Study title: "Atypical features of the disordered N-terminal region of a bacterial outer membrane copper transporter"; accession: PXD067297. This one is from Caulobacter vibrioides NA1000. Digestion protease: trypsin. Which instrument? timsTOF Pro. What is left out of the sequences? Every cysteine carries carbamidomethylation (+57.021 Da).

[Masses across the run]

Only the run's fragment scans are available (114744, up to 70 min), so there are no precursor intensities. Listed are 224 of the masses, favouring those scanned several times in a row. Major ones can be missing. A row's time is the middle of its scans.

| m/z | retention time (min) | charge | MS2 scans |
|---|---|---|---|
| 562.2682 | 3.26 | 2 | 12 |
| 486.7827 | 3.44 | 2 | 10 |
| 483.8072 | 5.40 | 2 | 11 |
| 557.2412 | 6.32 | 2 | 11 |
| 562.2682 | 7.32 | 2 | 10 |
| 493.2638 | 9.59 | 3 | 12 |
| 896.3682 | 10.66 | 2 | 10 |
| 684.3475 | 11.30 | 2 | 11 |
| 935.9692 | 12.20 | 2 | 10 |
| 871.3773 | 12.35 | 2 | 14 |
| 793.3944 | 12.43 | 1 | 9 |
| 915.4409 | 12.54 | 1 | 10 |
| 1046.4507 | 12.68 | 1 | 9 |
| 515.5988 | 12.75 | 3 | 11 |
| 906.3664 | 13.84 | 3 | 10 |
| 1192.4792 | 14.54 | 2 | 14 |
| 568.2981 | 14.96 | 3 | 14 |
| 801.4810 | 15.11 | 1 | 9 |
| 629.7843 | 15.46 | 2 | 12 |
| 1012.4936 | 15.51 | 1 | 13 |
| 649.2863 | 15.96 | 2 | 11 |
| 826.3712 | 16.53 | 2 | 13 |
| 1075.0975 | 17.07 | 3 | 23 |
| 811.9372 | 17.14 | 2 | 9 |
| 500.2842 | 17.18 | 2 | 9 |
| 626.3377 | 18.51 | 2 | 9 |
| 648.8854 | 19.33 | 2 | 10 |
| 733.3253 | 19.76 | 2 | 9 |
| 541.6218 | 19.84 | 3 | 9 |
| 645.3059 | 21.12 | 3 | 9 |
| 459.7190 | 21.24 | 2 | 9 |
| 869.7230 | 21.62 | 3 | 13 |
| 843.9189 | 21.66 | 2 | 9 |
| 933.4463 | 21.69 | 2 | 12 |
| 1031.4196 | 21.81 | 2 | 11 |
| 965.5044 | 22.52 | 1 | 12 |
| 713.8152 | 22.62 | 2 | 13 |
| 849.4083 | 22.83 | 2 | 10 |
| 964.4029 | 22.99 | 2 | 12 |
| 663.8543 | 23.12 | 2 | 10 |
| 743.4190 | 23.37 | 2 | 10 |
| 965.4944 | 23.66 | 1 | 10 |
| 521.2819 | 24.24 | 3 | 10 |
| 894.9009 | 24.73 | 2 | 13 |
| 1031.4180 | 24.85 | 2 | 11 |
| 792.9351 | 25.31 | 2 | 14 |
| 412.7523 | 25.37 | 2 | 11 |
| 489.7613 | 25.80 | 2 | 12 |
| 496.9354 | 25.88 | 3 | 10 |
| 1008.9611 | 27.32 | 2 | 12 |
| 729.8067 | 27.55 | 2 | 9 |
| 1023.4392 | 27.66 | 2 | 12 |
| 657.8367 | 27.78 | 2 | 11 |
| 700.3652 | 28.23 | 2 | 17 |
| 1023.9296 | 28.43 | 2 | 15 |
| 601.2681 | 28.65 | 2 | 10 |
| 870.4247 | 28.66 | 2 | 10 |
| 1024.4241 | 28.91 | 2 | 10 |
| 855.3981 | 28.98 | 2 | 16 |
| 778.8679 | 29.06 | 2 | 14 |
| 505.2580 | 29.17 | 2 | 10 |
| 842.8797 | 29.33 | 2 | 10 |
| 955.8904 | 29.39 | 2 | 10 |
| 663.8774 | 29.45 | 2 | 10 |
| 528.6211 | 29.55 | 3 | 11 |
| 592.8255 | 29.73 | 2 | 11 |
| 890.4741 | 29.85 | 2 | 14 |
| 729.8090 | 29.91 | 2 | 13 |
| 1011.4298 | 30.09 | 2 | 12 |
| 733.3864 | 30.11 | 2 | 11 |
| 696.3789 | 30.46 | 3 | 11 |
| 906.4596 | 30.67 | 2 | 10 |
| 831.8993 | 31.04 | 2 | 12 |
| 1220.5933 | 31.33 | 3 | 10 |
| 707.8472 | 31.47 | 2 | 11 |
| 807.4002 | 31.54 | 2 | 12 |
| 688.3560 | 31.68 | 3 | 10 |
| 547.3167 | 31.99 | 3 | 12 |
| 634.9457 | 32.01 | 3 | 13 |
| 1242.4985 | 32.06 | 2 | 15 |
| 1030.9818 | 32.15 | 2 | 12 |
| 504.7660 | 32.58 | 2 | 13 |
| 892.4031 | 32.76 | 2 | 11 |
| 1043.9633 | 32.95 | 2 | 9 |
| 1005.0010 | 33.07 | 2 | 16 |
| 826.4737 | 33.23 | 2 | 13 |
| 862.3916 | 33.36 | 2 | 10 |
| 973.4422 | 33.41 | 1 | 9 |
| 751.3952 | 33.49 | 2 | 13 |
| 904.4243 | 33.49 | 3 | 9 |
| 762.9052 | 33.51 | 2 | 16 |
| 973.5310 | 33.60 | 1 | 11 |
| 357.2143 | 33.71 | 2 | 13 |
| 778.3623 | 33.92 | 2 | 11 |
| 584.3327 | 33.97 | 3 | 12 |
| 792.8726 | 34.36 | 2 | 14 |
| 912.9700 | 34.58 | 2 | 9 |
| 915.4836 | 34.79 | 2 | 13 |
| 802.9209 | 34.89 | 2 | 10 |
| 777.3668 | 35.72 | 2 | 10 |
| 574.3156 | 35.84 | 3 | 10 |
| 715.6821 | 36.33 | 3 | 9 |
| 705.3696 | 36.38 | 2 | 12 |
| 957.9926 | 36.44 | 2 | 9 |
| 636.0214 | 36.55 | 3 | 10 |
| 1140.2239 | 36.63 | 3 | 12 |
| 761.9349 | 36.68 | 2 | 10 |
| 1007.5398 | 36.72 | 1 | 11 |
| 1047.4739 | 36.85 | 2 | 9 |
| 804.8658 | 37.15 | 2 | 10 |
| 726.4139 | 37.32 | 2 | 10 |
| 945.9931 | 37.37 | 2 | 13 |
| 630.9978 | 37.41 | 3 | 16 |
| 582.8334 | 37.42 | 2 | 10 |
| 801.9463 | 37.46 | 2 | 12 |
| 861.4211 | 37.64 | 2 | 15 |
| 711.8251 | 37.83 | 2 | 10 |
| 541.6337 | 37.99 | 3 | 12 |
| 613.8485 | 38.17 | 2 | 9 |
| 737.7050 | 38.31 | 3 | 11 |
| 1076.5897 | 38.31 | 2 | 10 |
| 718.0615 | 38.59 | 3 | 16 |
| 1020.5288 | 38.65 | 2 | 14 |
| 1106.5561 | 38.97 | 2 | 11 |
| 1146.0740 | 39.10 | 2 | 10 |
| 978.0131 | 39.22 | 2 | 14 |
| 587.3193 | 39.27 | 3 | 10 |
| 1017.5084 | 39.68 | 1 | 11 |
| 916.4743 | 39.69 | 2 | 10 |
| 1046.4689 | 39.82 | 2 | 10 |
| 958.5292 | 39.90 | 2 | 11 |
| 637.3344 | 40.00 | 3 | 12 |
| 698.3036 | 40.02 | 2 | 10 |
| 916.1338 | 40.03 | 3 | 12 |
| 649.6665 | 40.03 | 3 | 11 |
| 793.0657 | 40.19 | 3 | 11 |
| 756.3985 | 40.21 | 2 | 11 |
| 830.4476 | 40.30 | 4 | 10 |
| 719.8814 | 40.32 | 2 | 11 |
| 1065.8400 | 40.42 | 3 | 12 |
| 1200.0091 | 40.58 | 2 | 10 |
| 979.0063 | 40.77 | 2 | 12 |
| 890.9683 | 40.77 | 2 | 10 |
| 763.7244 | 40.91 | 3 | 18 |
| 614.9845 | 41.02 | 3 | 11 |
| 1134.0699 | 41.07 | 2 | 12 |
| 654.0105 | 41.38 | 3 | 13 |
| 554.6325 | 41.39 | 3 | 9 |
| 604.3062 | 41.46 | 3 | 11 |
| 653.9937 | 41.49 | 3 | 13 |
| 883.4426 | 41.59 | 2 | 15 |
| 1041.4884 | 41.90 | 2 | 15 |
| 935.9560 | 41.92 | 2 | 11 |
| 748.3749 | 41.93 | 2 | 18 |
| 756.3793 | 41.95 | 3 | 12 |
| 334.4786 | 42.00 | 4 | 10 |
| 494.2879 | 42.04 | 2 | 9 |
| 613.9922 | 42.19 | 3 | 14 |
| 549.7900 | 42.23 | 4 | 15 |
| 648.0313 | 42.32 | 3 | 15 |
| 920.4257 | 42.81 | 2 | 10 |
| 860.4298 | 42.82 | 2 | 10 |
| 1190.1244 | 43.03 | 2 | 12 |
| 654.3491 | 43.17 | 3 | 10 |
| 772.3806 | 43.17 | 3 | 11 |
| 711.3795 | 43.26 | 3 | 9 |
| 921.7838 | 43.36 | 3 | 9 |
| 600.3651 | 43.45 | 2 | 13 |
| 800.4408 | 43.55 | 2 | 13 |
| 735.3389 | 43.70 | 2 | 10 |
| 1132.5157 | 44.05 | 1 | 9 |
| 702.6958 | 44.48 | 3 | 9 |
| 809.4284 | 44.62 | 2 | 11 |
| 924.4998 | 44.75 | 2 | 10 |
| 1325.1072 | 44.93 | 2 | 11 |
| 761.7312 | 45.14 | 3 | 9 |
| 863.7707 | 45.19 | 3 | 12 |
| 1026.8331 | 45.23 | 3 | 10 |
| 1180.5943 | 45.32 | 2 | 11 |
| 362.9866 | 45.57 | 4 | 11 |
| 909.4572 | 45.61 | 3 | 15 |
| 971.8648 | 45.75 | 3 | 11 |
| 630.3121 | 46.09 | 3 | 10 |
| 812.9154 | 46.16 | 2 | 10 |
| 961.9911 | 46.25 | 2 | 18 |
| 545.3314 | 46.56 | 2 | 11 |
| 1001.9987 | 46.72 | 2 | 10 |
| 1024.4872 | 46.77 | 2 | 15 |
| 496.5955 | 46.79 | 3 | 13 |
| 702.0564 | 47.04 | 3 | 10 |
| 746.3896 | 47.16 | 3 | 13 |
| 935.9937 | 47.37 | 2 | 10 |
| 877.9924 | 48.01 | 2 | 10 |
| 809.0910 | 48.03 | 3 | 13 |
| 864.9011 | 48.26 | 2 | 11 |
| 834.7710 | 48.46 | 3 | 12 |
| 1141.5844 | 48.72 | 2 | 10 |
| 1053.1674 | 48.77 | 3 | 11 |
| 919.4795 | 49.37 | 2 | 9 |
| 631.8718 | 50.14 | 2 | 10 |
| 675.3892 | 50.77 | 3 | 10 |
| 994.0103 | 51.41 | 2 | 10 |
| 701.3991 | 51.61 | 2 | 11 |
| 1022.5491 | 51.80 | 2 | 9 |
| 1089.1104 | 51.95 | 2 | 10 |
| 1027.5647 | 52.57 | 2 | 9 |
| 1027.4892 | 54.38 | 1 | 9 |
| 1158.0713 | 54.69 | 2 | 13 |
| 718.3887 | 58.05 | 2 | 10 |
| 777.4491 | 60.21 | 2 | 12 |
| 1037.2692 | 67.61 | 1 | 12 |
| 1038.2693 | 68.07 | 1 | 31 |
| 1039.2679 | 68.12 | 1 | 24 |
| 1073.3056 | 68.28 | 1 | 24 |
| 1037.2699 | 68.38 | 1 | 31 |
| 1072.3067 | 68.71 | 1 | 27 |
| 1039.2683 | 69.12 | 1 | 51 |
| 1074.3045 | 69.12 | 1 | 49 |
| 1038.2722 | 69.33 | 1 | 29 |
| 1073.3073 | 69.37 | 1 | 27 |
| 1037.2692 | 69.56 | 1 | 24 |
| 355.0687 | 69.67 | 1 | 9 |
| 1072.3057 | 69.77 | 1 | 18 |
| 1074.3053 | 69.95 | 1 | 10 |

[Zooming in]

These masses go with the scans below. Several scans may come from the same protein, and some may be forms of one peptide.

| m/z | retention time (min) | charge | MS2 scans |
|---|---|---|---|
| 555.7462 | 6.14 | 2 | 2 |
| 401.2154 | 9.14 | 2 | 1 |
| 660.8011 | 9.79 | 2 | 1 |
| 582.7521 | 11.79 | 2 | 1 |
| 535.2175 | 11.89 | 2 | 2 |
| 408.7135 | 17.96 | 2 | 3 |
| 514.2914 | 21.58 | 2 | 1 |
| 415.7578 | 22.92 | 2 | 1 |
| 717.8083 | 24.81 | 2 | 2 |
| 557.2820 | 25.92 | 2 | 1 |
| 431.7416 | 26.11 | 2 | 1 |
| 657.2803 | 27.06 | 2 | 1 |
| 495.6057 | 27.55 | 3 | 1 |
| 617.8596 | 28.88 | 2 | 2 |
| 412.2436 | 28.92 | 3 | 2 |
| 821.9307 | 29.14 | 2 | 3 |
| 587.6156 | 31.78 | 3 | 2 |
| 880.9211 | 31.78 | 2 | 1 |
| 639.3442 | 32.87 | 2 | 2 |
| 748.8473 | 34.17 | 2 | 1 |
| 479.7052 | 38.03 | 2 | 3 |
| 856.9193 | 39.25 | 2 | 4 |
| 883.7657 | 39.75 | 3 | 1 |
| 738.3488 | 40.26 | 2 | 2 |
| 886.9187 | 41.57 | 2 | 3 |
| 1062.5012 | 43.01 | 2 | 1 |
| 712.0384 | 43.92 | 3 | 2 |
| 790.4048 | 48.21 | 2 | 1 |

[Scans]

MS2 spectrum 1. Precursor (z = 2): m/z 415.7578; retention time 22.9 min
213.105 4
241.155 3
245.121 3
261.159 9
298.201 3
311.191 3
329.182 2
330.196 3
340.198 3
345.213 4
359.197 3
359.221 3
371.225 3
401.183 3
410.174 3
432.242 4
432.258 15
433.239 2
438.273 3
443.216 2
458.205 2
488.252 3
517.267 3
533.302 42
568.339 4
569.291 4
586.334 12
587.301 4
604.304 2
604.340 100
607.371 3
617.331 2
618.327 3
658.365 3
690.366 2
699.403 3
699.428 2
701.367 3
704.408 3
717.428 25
Peak labels: {"y4": 432.258, "y5 +T": 533.302, "y6 +A": 604.340, "y7 +L": 717.428, "y7^2": 359.221, "y2-NH3": 245.121, "y6-H2O": 586.334, "y7-H2O": 699.403, "b5-H2O": 438.273}
Best candidate: ILATGLSR (high, 99%)

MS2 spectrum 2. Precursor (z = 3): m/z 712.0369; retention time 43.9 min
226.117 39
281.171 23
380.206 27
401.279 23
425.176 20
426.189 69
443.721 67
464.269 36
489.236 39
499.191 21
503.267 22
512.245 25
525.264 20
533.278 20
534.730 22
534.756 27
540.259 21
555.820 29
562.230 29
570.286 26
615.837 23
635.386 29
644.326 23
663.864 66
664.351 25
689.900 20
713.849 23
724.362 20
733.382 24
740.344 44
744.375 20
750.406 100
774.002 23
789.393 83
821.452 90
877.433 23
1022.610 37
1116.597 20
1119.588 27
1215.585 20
Peak labels: {"y3 +LLR": 401.279, "y5 +YA": 635.386, "y6 +D": 750.406, "y7 +A": 821.452, "b5": 533.278, "b9": 789.393, "y6-NH3": 733.382, "y11-H2O^2": 615.837, "y12-H2O^2": 664.351, "int(GAP)": 226.117, "int(PEAQV)": 525.264}
Best candidate: VTFQGGAGAPEAQVADYALLR (fairly high, 90%)

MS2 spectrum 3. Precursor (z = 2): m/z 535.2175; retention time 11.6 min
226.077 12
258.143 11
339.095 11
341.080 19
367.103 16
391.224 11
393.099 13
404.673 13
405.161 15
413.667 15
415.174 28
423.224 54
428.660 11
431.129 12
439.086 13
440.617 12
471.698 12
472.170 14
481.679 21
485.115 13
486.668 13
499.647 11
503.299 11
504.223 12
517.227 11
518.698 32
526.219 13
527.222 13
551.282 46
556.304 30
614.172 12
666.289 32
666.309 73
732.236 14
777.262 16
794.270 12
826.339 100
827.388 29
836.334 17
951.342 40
Peak labels: no assignments
Best candidate: unidentified

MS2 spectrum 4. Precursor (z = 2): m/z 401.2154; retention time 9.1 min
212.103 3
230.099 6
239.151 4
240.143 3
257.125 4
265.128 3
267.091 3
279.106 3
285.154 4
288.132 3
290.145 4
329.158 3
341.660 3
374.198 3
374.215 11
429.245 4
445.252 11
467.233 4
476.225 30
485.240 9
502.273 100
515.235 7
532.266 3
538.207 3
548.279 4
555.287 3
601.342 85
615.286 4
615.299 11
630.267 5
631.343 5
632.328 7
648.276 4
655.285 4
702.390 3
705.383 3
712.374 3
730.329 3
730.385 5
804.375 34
Peak labels: {"y4": 374.215, "y5 +A": 445.252, "y6 +G": 502.273, "y7 +V": 601.342, "y8 +E": 730.385, "b6": 485.240, "y8-H2O": 712.374, "int(GAGA)": 257.125, "int(VGAG)": 285.154}
Best candidate: AEVGAGAAR (high, 99%)

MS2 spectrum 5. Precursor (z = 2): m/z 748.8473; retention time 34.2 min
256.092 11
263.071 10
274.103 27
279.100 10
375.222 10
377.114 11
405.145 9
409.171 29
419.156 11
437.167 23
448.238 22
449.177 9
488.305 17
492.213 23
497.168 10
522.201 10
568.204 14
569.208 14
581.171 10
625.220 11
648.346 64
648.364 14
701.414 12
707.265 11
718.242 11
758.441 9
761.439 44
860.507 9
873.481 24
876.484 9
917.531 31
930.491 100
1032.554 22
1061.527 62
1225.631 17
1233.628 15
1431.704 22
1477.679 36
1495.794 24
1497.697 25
Peak labels: {"y3 +LDK": 375.222, "y4 +L": 488.305, "y6 +NV": 701.414, "y7 +G": 758.441, "b3 +ASD": 274.103, "b4 +Y": 437.167, "b5 +M": 568.204, "b6 +G": 625.220, "b3-H2O": 256.092, "b4-H2O": 419.156, "a4": 409.171}
Best candidate: ASDYMGNGNVLLDK (fairly high, 90%)
Likely also present: DM[Oxidation]NSDGVISLAETK [z=2] - y4 448.238, y7 761.439, y8 860.507, y9 917.531, y10 1032.554, y12 1233.628

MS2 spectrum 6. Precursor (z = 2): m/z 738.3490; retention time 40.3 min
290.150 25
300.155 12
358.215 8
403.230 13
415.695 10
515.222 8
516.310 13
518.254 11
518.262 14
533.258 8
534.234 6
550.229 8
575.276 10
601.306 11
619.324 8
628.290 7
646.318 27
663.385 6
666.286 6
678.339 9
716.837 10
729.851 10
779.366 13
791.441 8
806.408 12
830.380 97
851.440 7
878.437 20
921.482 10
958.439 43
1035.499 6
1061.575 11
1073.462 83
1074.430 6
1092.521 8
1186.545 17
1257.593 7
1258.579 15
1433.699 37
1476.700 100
Peak labels: {"y6": 830.380, "y6^2": 415.695, "y8 +GA": 958.439, "y9 +D": 1073.462, "y10 +L": 1186.545, "y11 +A": 1257.593, "b3 +AFA": 290.150, "b4 +L": 403.230, "b5 +D": 518.262, "b6 +G": 575.276, "b7 +A": 646.318, "int(ALD)": 300.155}
Best candidate: AFALDGAPWNEER (high, 99%)

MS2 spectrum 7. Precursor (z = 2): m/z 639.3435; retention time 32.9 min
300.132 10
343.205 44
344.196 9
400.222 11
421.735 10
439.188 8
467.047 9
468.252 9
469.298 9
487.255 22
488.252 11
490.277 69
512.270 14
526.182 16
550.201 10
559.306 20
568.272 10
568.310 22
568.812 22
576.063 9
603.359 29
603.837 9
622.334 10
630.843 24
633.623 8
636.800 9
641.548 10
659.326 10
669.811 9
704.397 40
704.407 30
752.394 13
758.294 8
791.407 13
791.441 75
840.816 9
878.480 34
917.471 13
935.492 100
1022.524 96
Peak labels: {"y3 +PAR": 343.205, "y4 +F": 490.277, "y5 +I": 603.359, "y6 +T": 704.407, "y7 +S": 791.441, "y8 +S": 878.480, "y9^2 +G": 468.252, "y10 +S": 1022.524, "y11^2 +L": 568.310, "y12^2 +A": 603.837, "b5": 400.222, "b6 +S": 487.255, "b10": 935.492, "y6-NH3^2": 344.196, "y11-H2O^2": 559.306, "b10-H2O": 917.471, "p-NH3^2": 630.843, "y11^2+i": 568.812}
Best candidate: AALSGSSTIFPAR (high, 99%)

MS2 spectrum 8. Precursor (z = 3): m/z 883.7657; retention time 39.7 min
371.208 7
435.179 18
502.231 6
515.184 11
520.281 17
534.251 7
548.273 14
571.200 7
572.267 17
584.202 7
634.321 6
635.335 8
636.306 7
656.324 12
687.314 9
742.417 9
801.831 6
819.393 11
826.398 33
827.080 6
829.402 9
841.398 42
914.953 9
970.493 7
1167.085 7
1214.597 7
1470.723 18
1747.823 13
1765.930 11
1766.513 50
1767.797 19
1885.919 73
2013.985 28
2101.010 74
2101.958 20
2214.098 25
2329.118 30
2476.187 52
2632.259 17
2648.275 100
Peak labels: no assignments
Best candidate: none found
Seems to contain ions of: TAFDLSQGGESELVEAGKGEYYAVK [z=3] - b5 548.273, y18 1885.919, y19 2013.985, y20 2101.010, y21 2214.098, y22 2329.118, y23 2476.187

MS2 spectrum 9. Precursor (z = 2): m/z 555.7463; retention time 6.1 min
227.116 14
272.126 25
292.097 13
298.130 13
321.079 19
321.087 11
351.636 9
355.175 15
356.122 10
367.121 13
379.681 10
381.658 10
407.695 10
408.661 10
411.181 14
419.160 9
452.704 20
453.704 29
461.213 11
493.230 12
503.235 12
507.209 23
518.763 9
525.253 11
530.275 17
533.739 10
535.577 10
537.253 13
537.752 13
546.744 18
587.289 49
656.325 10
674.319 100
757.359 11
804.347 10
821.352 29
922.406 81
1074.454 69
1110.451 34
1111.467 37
Peak labels: {"y6": 530.275, "y7 +G": 587.289, "y8 +S": 674.319, "y9 +M[Oxidation]": 821.352, "y9^2": 411.181, "y10 +T": 922.406, "y9-CH4SO": 757.359, "y10-H2O^2": 452.704, "b3-H2O": 272.126, "b4-H2O": 419.160, "p-H2O^2": 546.744, "int(M[Oxidation]SG)": 292.097}
Best candidate: STTM[Oxidation]SGGGSGPR (fairly high, 90%)

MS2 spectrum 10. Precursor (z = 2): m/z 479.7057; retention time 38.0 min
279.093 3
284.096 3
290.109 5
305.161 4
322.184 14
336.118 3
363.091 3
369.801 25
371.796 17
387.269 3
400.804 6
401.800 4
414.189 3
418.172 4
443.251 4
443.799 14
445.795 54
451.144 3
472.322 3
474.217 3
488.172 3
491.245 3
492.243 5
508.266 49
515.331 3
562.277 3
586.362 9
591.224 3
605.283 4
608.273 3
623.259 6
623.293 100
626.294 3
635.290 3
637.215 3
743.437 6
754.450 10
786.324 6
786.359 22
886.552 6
Peak labels: {"y2 +FR": 322.184, "y3 +W": 508.266, "y4 +D": 623.293, "y5 +Y": 786.359, "b3 +DGY": 336.118, "b4 +D": 451.144, "y2-NH3": 305.161, "y3-NH3": 491.245, "y4-H2O": 605.283}
Best candidate: DGYDWFR (high, 99%)

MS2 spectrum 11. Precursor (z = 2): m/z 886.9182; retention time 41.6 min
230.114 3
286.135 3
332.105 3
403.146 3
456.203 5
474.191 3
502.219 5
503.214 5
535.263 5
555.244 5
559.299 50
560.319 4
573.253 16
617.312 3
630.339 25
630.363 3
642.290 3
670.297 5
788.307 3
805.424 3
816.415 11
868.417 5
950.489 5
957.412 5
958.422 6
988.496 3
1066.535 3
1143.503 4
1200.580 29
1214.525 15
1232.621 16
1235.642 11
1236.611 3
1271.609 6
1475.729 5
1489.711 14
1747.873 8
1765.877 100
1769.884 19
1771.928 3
Peak labels: {"y4": 559.299, "y5 +A": 630.339, "y6 +W": 816.415, "y8 +TA": 988.496, "y10 +PD": 1200.580, "y11 +A": 1271.609, "b3 +AVD": 286.135, "b5 +TD": 502.219, "b6 +A": 573.253, "b7 +P": 670.297, "b10 +DTA": 957.412, "b11 +W": 1143.503, "b12 +A": 1214.525, "b6-H2O": 555.244, "int(DTDA)": 403.146, "int(PDTAWA)": 642.290, "b10+i": 958.422}
Best candidate: AVDTDAPDTAWAPWTR (high, 99%)

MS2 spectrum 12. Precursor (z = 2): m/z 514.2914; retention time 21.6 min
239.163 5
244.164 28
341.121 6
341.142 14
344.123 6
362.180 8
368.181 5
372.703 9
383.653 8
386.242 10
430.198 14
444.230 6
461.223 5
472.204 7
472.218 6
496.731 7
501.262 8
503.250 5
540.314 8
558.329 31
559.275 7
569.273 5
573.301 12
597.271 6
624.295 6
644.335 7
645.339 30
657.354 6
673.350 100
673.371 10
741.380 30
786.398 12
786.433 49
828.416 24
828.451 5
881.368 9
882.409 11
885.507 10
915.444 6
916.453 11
Peak labels: {"y2 +PK": 244.164, "y4 +AA": 386.242, "y6 +AT": 558.329, "y7 +D": 673.350, "y8 +L": 786.433, "y9 +V": 885.507, "y6-H2O": 540.314}
Best candidate: AAVLDATAAPK (high, 99%)

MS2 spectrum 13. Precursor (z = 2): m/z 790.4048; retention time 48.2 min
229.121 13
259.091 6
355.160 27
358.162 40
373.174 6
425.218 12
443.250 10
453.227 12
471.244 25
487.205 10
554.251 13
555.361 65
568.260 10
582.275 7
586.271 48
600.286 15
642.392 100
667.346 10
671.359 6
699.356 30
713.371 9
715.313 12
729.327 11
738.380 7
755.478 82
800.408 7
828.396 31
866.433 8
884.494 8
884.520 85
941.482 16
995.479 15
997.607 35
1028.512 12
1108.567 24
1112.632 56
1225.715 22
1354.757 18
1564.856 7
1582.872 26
Peak labels: {"y3 +SYR": 425.218, "y4 +E": 554.251, "y5 +L": 667.346, "y6 +A": 738.380, "y7 +Q": 866.433, "y8 +E": 995.479, "y9 +L": 1108.567, "b4": 373.174, "b4-H2O": 355.160}
Best candidate: ADVSVLEQALESYR (fairly high, 90%)

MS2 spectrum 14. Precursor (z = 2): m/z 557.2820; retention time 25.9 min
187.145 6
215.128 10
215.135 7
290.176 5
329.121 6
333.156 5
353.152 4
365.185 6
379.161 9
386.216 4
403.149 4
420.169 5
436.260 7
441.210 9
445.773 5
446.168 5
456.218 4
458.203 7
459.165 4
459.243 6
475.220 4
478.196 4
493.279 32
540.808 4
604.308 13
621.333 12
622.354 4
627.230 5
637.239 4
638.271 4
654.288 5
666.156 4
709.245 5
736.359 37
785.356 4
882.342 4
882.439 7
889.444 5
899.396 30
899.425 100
Peak labels: {"y4": 436.260, "y5 +G": 493.279, "y6 +Q": 621.333, "y7 +D": 736.359, "y8 +Y": 899.425, "b2 +TL": 215.135, "y6-NH3": 604.308, "y8-H2O^2": 441.210, "b4-H2O": 475.220, "a2": 187.145, "int(QGF)": 333.156}
Best candidate: TLYDQGFAAK (high, 99%)

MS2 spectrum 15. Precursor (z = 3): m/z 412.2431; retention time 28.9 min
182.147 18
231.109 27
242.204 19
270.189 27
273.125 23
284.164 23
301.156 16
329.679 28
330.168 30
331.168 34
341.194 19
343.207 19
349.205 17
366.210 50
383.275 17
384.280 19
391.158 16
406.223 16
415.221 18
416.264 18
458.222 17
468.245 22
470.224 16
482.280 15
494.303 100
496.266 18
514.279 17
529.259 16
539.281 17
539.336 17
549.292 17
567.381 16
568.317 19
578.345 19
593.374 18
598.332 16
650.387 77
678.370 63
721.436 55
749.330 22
Peak labels: {"y2 +HK": 284.164, "y4 +PL": 494.303, "y5 +V": 593.374, "y6 +G": 650.387, "y7 +A": 721.436, "b3 +TVE": 330.168, "b5 +AI": 514.279, "b5-H2O": 496.266}
Best candidate: TVEAIAGVPLHK (fairly high, 90%)

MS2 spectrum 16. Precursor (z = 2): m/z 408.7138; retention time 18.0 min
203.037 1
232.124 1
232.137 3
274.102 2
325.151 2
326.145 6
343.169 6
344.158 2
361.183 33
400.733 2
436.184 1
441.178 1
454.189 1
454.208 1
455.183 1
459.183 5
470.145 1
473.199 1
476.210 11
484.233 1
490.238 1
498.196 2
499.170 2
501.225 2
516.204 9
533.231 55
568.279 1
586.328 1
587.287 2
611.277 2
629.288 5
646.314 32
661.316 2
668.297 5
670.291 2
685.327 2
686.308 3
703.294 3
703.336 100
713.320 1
Peak labels: {"y2 +GR": 232.137, "y3 +E": 361.183, "y4 +D": 476.210, "y5 +G": 533.231, "y6 +L": 646.314, "y7 +G": 703.336, "y3-H2O": 343.169, "y3-NH3": 344.158, "y4-NH3": 459.183, "y5-NH3": 516.204, "y6-NH3": 629.288, "y7-H2O": 685.327, "y7-NH3": 686.308}
Best candidate: IGLGDEGR (high, 99%)

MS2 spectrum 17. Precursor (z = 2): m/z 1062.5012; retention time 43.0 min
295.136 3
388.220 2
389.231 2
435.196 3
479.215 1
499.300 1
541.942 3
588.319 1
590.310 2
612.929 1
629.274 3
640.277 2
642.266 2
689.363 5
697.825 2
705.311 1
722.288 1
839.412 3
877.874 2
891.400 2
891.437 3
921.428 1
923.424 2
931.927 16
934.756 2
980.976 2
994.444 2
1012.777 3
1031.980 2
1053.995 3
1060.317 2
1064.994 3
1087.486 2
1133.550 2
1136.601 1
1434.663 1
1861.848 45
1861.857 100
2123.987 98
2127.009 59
Peak labels: {"y5": 588.319, "y6 +T": 689.363, "y8 +DS": 891.400, "y10 +EL": 1133.550, "y13 +MVA": 1434.663, "y18": 1861.857, "y19^2 +V": 980.976, "p-NH3^2": 1053.995}
Best candidate: YVPGGTDMVAELDSTAENVR (fairly high, 90%)

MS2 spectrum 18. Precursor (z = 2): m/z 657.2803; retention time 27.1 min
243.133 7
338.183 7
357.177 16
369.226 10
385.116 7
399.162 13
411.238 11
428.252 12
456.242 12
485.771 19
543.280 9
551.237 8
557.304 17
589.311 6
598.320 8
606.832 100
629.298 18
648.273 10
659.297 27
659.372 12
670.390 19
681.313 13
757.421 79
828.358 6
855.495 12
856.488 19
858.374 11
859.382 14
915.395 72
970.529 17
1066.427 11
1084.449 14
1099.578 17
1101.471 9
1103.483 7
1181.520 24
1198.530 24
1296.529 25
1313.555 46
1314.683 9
Peak labels: {"y2 +YR": 338.183, "y4 +YQ": 629.298, "y6 +ND": 858.374, "y7 +G": 915.395, "y8 +W": 1101.471, "y8^2": 551.237, "y9 +P": 1198.530, "b3 +DPW": 399.162, "y8-NH3": 1084.449, "y9-NH3": 1181.520, "p-H2O^2": 648.273, "p": 1313.555}
Best candidate: DPWGNDYQYR (high, 99%)

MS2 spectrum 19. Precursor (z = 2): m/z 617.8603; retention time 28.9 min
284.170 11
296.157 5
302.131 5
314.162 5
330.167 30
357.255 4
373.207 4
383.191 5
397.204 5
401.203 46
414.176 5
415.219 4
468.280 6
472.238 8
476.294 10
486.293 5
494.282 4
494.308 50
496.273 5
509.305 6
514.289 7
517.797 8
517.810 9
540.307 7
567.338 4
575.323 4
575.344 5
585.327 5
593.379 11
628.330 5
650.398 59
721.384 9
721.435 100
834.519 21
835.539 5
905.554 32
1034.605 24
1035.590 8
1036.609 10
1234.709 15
Same neutral mass as scan 15, at another charge and at about the same time. Recurring here: that scan's b3, b5, y2, y4, y5, y6 and y7.
Peak labels: {"y2 +HK": 284.170, "y4 +PL": 494.308, "y5 +V": 593.379, "y6 +G": 650.398, "y7 +A": 721.435, "y8 +I": 834.519, "y9 +A": 905.554, "y10 +E": 1034.605, "y10^2": 517.797, "y11^2 +V": 567.338, "b3 +TVE": 330.167, "b4 +A": 401.203, "b5 +I": 514.289, "b6 +A": 585.327, "y4-H2O": 476.294, "b4-H2O": 383.191, "b5-H2O": 496.273, "a4": 373.207, "a5": 486.293, "p": 1234.709}
Best candidate: TVEAIAGVPLHK (high, 99%)

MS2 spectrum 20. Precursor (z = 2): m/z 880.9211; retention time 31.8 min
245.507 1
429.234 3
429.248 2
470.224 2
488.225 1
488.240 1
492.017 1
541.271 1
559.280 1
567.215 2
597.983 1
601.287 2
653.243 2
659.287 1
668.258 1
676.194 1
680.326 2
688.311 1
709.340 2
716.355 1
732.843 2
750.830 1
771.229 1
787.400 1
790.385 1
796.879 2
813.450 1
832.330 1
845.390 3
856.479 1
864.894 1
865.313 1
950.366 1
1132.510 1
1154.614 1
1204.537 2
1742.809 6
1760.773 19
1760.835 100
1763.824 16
Peak labels: {"y7": 709.340, "y14^2": 732.843, "y16^2 +GA": 796.879, "y17^2 +P": 845.390, "b9": 790.385, "p": 1760.835}
Best candidate: APGAHGAIDVYSFGADGR (fairly high, 90%)

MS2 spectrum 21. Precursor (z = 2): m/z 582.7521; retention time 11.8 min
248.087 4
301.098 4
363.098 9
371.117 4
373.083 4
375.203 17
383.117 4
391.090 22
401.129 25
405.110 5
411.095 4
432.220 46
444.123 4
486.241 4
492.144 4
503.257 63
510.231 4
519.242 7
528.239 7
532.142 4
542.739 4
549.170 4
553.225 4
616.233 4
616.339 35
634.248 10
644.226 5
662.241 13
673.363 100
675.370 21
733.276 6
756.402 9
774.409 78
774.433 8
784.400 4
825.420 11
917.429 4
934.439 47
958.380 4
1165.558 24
Peak labels: {"y4": 375.203, "y5 +G": 432.220, "y6 +A": 503.257, "y7 +L": 616.339, "y8 +G": 673.363, "y9 +T": 774.409, "y10 +C": 934.439, "b3 +DDC": 391.090, "b4 +T": 492.144, "b5 +G": 549.170, "b6 +L": 662.241, "b7 +A": 733.276, "y9-H2O": 756.402, "y10-NH3": 917.429, "b3-H2O": 373.083, "b6-H2O": 644.226, "a3": 363.098, "a6": 634.248}
Best candidate: DDCTGLAGGGNK (high, 99%)

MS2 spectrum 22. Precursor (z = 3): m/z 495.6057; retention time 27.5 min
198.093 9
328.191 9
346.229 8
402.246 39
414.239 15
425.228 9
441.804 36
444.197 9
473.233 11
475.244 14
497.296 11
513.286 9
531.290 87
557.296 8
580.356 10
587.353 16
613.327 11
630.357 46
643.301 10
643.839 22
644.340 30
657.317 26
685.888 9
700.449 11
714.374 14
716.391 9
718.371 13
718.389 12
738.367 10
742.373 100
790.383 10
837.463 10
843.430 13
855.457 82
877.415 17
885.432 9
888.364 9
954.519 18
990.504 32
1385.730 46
Peak labels: {"y4": 402.246, "y5 +E": 531.290, "y6 +V": 630.357, "y11^2": 643.839, "y12 +V": 1385.730, "b3 +VVE": 328.191, "b5 +RE": 613.327, "b6 +E": 742.373, "b7 +L": 855.457, "b8 +V": 954.519, "a6": 714.374, "y11^2+i": 644.340}
Best candidate: VVEREELVEGLGR (high, 99%)

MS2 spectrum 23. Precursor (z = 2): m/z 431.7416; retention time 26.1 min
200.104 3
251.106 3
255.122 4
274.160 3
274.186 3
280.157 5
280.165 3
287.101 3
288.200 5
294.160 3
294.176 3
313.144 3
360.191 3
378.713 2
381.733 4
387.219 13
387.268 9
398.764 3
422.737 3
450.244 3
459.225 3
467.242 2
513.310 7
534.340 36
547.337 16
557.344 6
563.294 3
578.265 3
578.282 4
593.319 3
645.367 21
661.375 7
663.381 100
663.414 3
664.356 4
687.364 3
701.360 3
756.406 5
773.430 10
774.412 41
Peak labels: {"y2 +IR": 288.200, "y3 +V": 387.268, "y4 +F": 534.340, "y5 +E": 663.381, "b2 +AQ": 200.104, "y5-H2O": 645.367, "y6-H2O": 773.430, "y6-NH3": 774.412, "y6-H2O^2": 387.219, "p-H2O^2": 422.737}
Best candidate: AQEFVIR (fairly high, 95%)

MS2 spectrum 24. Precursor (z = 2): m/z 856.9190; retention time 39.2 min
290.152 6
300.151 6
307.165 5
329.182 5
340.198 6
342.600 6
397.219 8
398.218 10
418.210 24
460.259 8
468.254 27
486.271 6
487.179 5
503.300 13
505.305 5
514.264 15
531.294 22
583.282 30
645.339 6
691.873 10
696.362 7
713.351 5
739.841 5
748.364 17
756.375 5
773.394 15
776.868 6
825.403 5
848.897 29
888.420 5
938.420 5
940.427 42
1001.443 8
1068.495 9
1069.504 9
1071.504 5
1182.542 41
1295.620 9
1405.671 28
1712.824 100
Peak labels: {"y3 +LHA": 340.198, "y4 +G": 397.219, "y5 +A": 468.254, "y6 +D": 583.282, "y7 +I": 696.362, "y8 +E": 825.403, "y9 +D": 940.427, "y10 +Q": 1068.495, "y11 +N": 1182.542, "y12 +L": 1295.620, "b3 +AFA": 290.152, "b4 +Q": 418.210, "b5 +L": 531.294, "b6 +N": 645.339, "b7 +Q": 773.394, "b8 +D": 888.420, "y13-H2O": 1405.671, "b5-NH3": 514.264, "b7-NH3": 756.375, "a5": 503.300, "p": 1712.824, "int(NQDE)": 487.179, "y10+i": 1069.504}
Best candidate: AFAQLNQDEIDAGLHA (high, 99%)

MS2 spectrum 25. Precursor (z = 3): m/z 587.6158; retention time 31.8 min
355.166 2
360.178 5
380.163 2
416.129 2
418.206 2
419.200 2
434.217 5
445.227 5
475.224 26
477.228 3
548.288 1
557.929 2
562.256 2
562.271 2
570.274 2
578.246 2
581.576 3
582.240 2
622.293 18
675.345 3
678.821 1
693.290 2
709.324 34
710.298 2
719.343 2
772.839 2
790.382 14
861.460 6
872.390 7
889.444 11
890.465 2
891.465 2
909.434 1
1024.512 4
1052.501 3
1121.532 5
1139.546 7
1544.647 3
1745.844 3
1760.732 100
Peak labels: {"y4": 418.206, "y5 +G": 475.224, "y6 +F": 622.293, "y7 +S": 709.324, "y7^2": 355.166, "y8 +Y": 872.390, "b5": 434.217, "b7 +GA": 562.271, "b8 +I": 675.345, "b9 +D": 790.382, "b10 +V": 889.444, "b10^2": 445.227, "b11 +Y": 1052.501, "b12 +S": 1139.546, "b12^2": 570.274, "y9-H2O^2": 477.228, "b12-H2O": 1121.532, "a10": 861.460, "a11": 1024.512}
Best candidate: APGAHGAIDVYSFGADGR (high, 99%)

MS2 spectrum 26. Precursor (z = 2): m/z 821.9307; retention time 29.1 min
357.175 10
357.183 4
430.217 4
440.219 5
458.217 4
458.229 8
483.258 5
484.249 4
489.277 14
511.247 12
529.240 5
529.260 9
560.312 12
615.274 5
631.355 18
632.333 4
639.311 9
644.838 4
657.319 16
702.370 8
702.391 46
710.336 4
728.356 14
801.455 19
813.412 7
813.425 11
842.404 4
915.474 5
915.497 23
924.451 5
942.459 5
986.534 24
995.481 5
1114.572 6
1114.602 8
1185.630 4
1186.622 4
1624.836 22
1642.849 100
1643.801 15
Peak labels: {"y5": 489.277, "y6 +A": 560.312, "y7 +A": 631.355, "y8 +A": 702.391, "y9 +V": 801.455, "y10 +N": 915.497, "y11 +A": 986.534, "y12 +Q": 1114.602, "y13 +A": 1185.630, "b4": 357.175, "b5 +T": 458.229, "b6 +A": 529.260, "b7 +Q": 657.319, "b8 +A": 728.356, "b9 +N": 842.404, "b6-H2O": 511.247, "b7-H2O": 639.311, "b11-NH3": 995.481, "p-NH3^2": 813.412, "p": 1642.849}
Best candidate: AGLDTAQANVAAASAGVR (high, 99%)

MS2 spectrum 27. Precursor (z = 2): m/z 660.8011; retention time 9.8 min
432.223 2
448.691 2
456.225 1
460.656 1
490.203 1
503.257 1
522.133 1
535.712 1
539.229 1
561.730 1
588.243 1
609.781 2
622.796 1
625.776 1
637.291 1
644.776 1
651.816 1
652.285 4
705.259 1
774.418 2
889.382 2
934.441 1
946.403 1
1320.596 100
Relative to scan 21, the neutral mass is about 156.10 Da heavier. The peaks in common include scan 21's y5, y6 and y10. Shifted by that mass: that scan's b5 to 705.259 (b6 here), b7 to 889.382 (b8 here).
Peak labels: {"y5": 432.223, "y6 +A": 503.257, "y10": 934.441, "b6": 705.259, "b8 +LA": 889.382, "b9 +G": 946.403, "p-NH3^2": 652.285, "p": 1320.596}
Best candidate: RDDCTGLAGGGNK (fairly high, 90%)

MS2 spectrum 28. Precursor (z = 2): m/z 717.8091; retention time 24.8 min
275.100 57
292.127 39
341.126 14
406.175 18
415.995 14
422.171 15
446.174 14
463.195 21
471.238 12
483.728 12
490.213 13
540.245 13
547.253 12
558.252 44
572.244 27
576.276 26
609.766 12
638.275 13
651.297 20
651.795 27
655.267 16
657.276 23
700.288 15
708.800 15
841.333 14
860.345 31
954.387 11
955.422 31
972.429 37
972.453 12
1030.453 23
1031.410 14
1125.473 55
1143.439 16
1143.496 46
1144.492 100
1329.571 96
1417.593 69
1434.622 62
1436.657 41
Peak labels: {"y2 +WS": 292.127, "y3 +N": 406.175, "y4 +G": 463.195, "y5 +I": 576.276, "b6": 558.252, "b10": 972.429, "b12 +GN": 1143.496, "b12^2": 572.244, "b13 +W": 1329.571, "y4-NH3": 446.174, "y8-NH3": 860.345, "b6-H2O": 540.245, "b7-H2O": 655.267, "b9-H2O": 841.333, "b12-H2O": 1125.473, "p-H2O^2": 708.800, "p": 1434.622, "int(IGNW)": 471.238}
Best candidate: EGGEGKDADIGNWS (fairly high, 90%)

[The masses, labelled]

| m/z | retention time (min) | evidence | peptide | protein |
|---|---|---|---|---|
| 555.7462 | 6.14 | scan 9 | STTM[Oxidation]SGGGSGPR | Lipoprotein (A0A0H3C7V0) |
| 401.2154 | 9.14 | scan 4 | AEVGAGAAR | NrtR DNA-binding winged helix domain-containing protein (A0A0H3C851) |
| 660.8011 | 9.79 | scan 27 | RDDCTGLAGGGNK | D-cysteine desulfhydrase (A0A0H3CB47) |
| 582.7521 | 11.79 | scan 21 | DDCTGLAGGGNK | D-cysteine desulfhydrase (A0A0H3CB47) |
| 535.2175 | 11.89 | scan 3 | unknown | - |
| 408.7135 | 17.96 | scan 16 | IGLGDEGR | Conserved transmembrane protein (A0A0H3CB75) |
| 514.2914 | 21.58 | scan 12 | AAVLDATAAPK | RND family efflux transporter, MFP subunit (A0A0H3C6V7) |
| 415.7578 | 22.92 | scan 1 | ILATGLSR | NrtR DNA-binding winged helix domain-containing protein (A0A0H3C851) |
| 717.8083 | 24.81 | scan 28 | EGGEGKDADIGNWS | Type II secretion system core protein G (A0A0H3C653) |
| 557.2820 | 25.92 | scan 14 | TLYDQGFAAK | RND family efflux transporter, MFP subunit (A0A0H3C6V7) |
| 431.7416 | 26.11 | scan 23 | AQEFVIR | RND family efflux transporter, MFP subunit (A0A0H3C6V7) |
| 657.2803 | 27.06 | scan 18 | DPWGNDYQYR | Type II secretion system core protein G (A0A0H3C653) |
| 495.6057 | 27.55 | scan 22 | VVEREELVEGLGR | NrtR DNA-binding winged helix domain-containing protein (A0A0H3C851) |
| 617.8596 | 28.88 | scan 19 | TVEAIAGVPLHK | NrtR DNA-binding winged helix domain-containing protein (A0A0H3C851) |
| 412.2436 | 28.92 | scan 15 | TVEAIAGVPLHK | NrtR DNA-binding winged helix domain-containing protein (A0A0H3C851) |
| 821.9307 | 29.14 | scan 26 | AGLDTAQANVAAASAGVR | RND family efflux transporter, MFP subunit (A0A0H3C6V7) |
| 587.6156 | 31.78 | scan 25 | APGAHGAIDVYSFGADGR | Type II secretion system core protein G (A0A0H3C653) |
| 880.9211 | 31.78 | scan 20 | APGAHGAIDVYSFGADGR | Type II secretion system core protein G (A0A0H3C653) |
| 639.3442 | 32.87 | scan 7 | AALSGSSTIFPAR | RND family efflux transporter, MFP subunit (A0A0H3C6V7) |
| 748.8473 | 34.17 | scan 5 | ASDYMGNGNVLLDK | D-cysteine desulfhydrase (A0A0H3CB47) |
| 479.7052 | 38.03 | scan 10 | DGYDWFR | Lipoprotein (A0A0H3C7V0) |
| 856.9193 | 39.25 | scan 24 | AFAQLNQDEIDAGLHA | Conserved transmembrane protein (A0A0H3CB75) |
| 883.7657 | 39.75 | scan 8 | unknown | - |
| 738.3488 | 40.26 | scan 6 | AFALDGAPWNEER | NrtR DNA-binding winged helix domain-containing protein (A0A0H3C851) |
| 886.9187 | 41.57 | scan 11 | AVDTDAPDTAWAPWTR | NrtR DNA-binding winged helix domain-containing protein (A0A0H3C851) |
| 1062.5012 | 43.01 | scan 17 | YVPGGTDMVAELDSTAENVR | D-cysteine desulfhydrase (A0A0H3CB47) |
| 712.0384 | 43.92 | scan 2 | VTFQGGAGAPEAQVADYALLR | Lipoprotein (A0A0H3C7V0) |
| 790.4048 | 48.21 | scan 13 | ADVSVLEQALESYR | Type II secretion system core protein G (A0A0H3C653) |

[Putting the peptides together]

- Scans 1, 4, 6, 11, 15, 19 and 22: 6 peptides of NrtR DNA-binding winged helix domain-containing protein (CCNA_01517, A0A0H3C851). These scans cover residues 106-114, 127-142, 182-194, 244-251, 278-289 and 295-307 of its 342 residues.
- Scans 2, 9 and 10: 3 peptides of Lipoprotein (CCNA_01344, A0A0H3C7V0). These scans cover residues 60-80, 88-94 and 99-110 of its 178 residues.
- Scans 5, 17, 21 and 27: 4 peptides of D-cysteine desulfhydrase (CCNA_02112, A0A0H3CB47). These scans cover residues 36-48, 104-117 and 125-144 of its 333 residues.
- Scans 7, 12, 14, 23 and 26: 5 peptides of RND family efflux transporter, MFP subunit (CCNA_00979, A0A0H3C6V7). These scans cover residues 125-134, 142-159, 165-171, 226-238 and 289-299 of its 358 residues.
- Scans 13, 18, 20, 25 and 28: 4 peptides of Type II secretion system core protein G (CCNA_00175, A0A0H3C653). These scans cover residues 55-68 and 109-150 of its 150 residues.
- Scans 16 and 24: 2 peptides of Conserved transmembrane protein (CCNA_02678, A0A0H3CB75). These scans cover residues 43-50 and 279-294 of its 294 residues.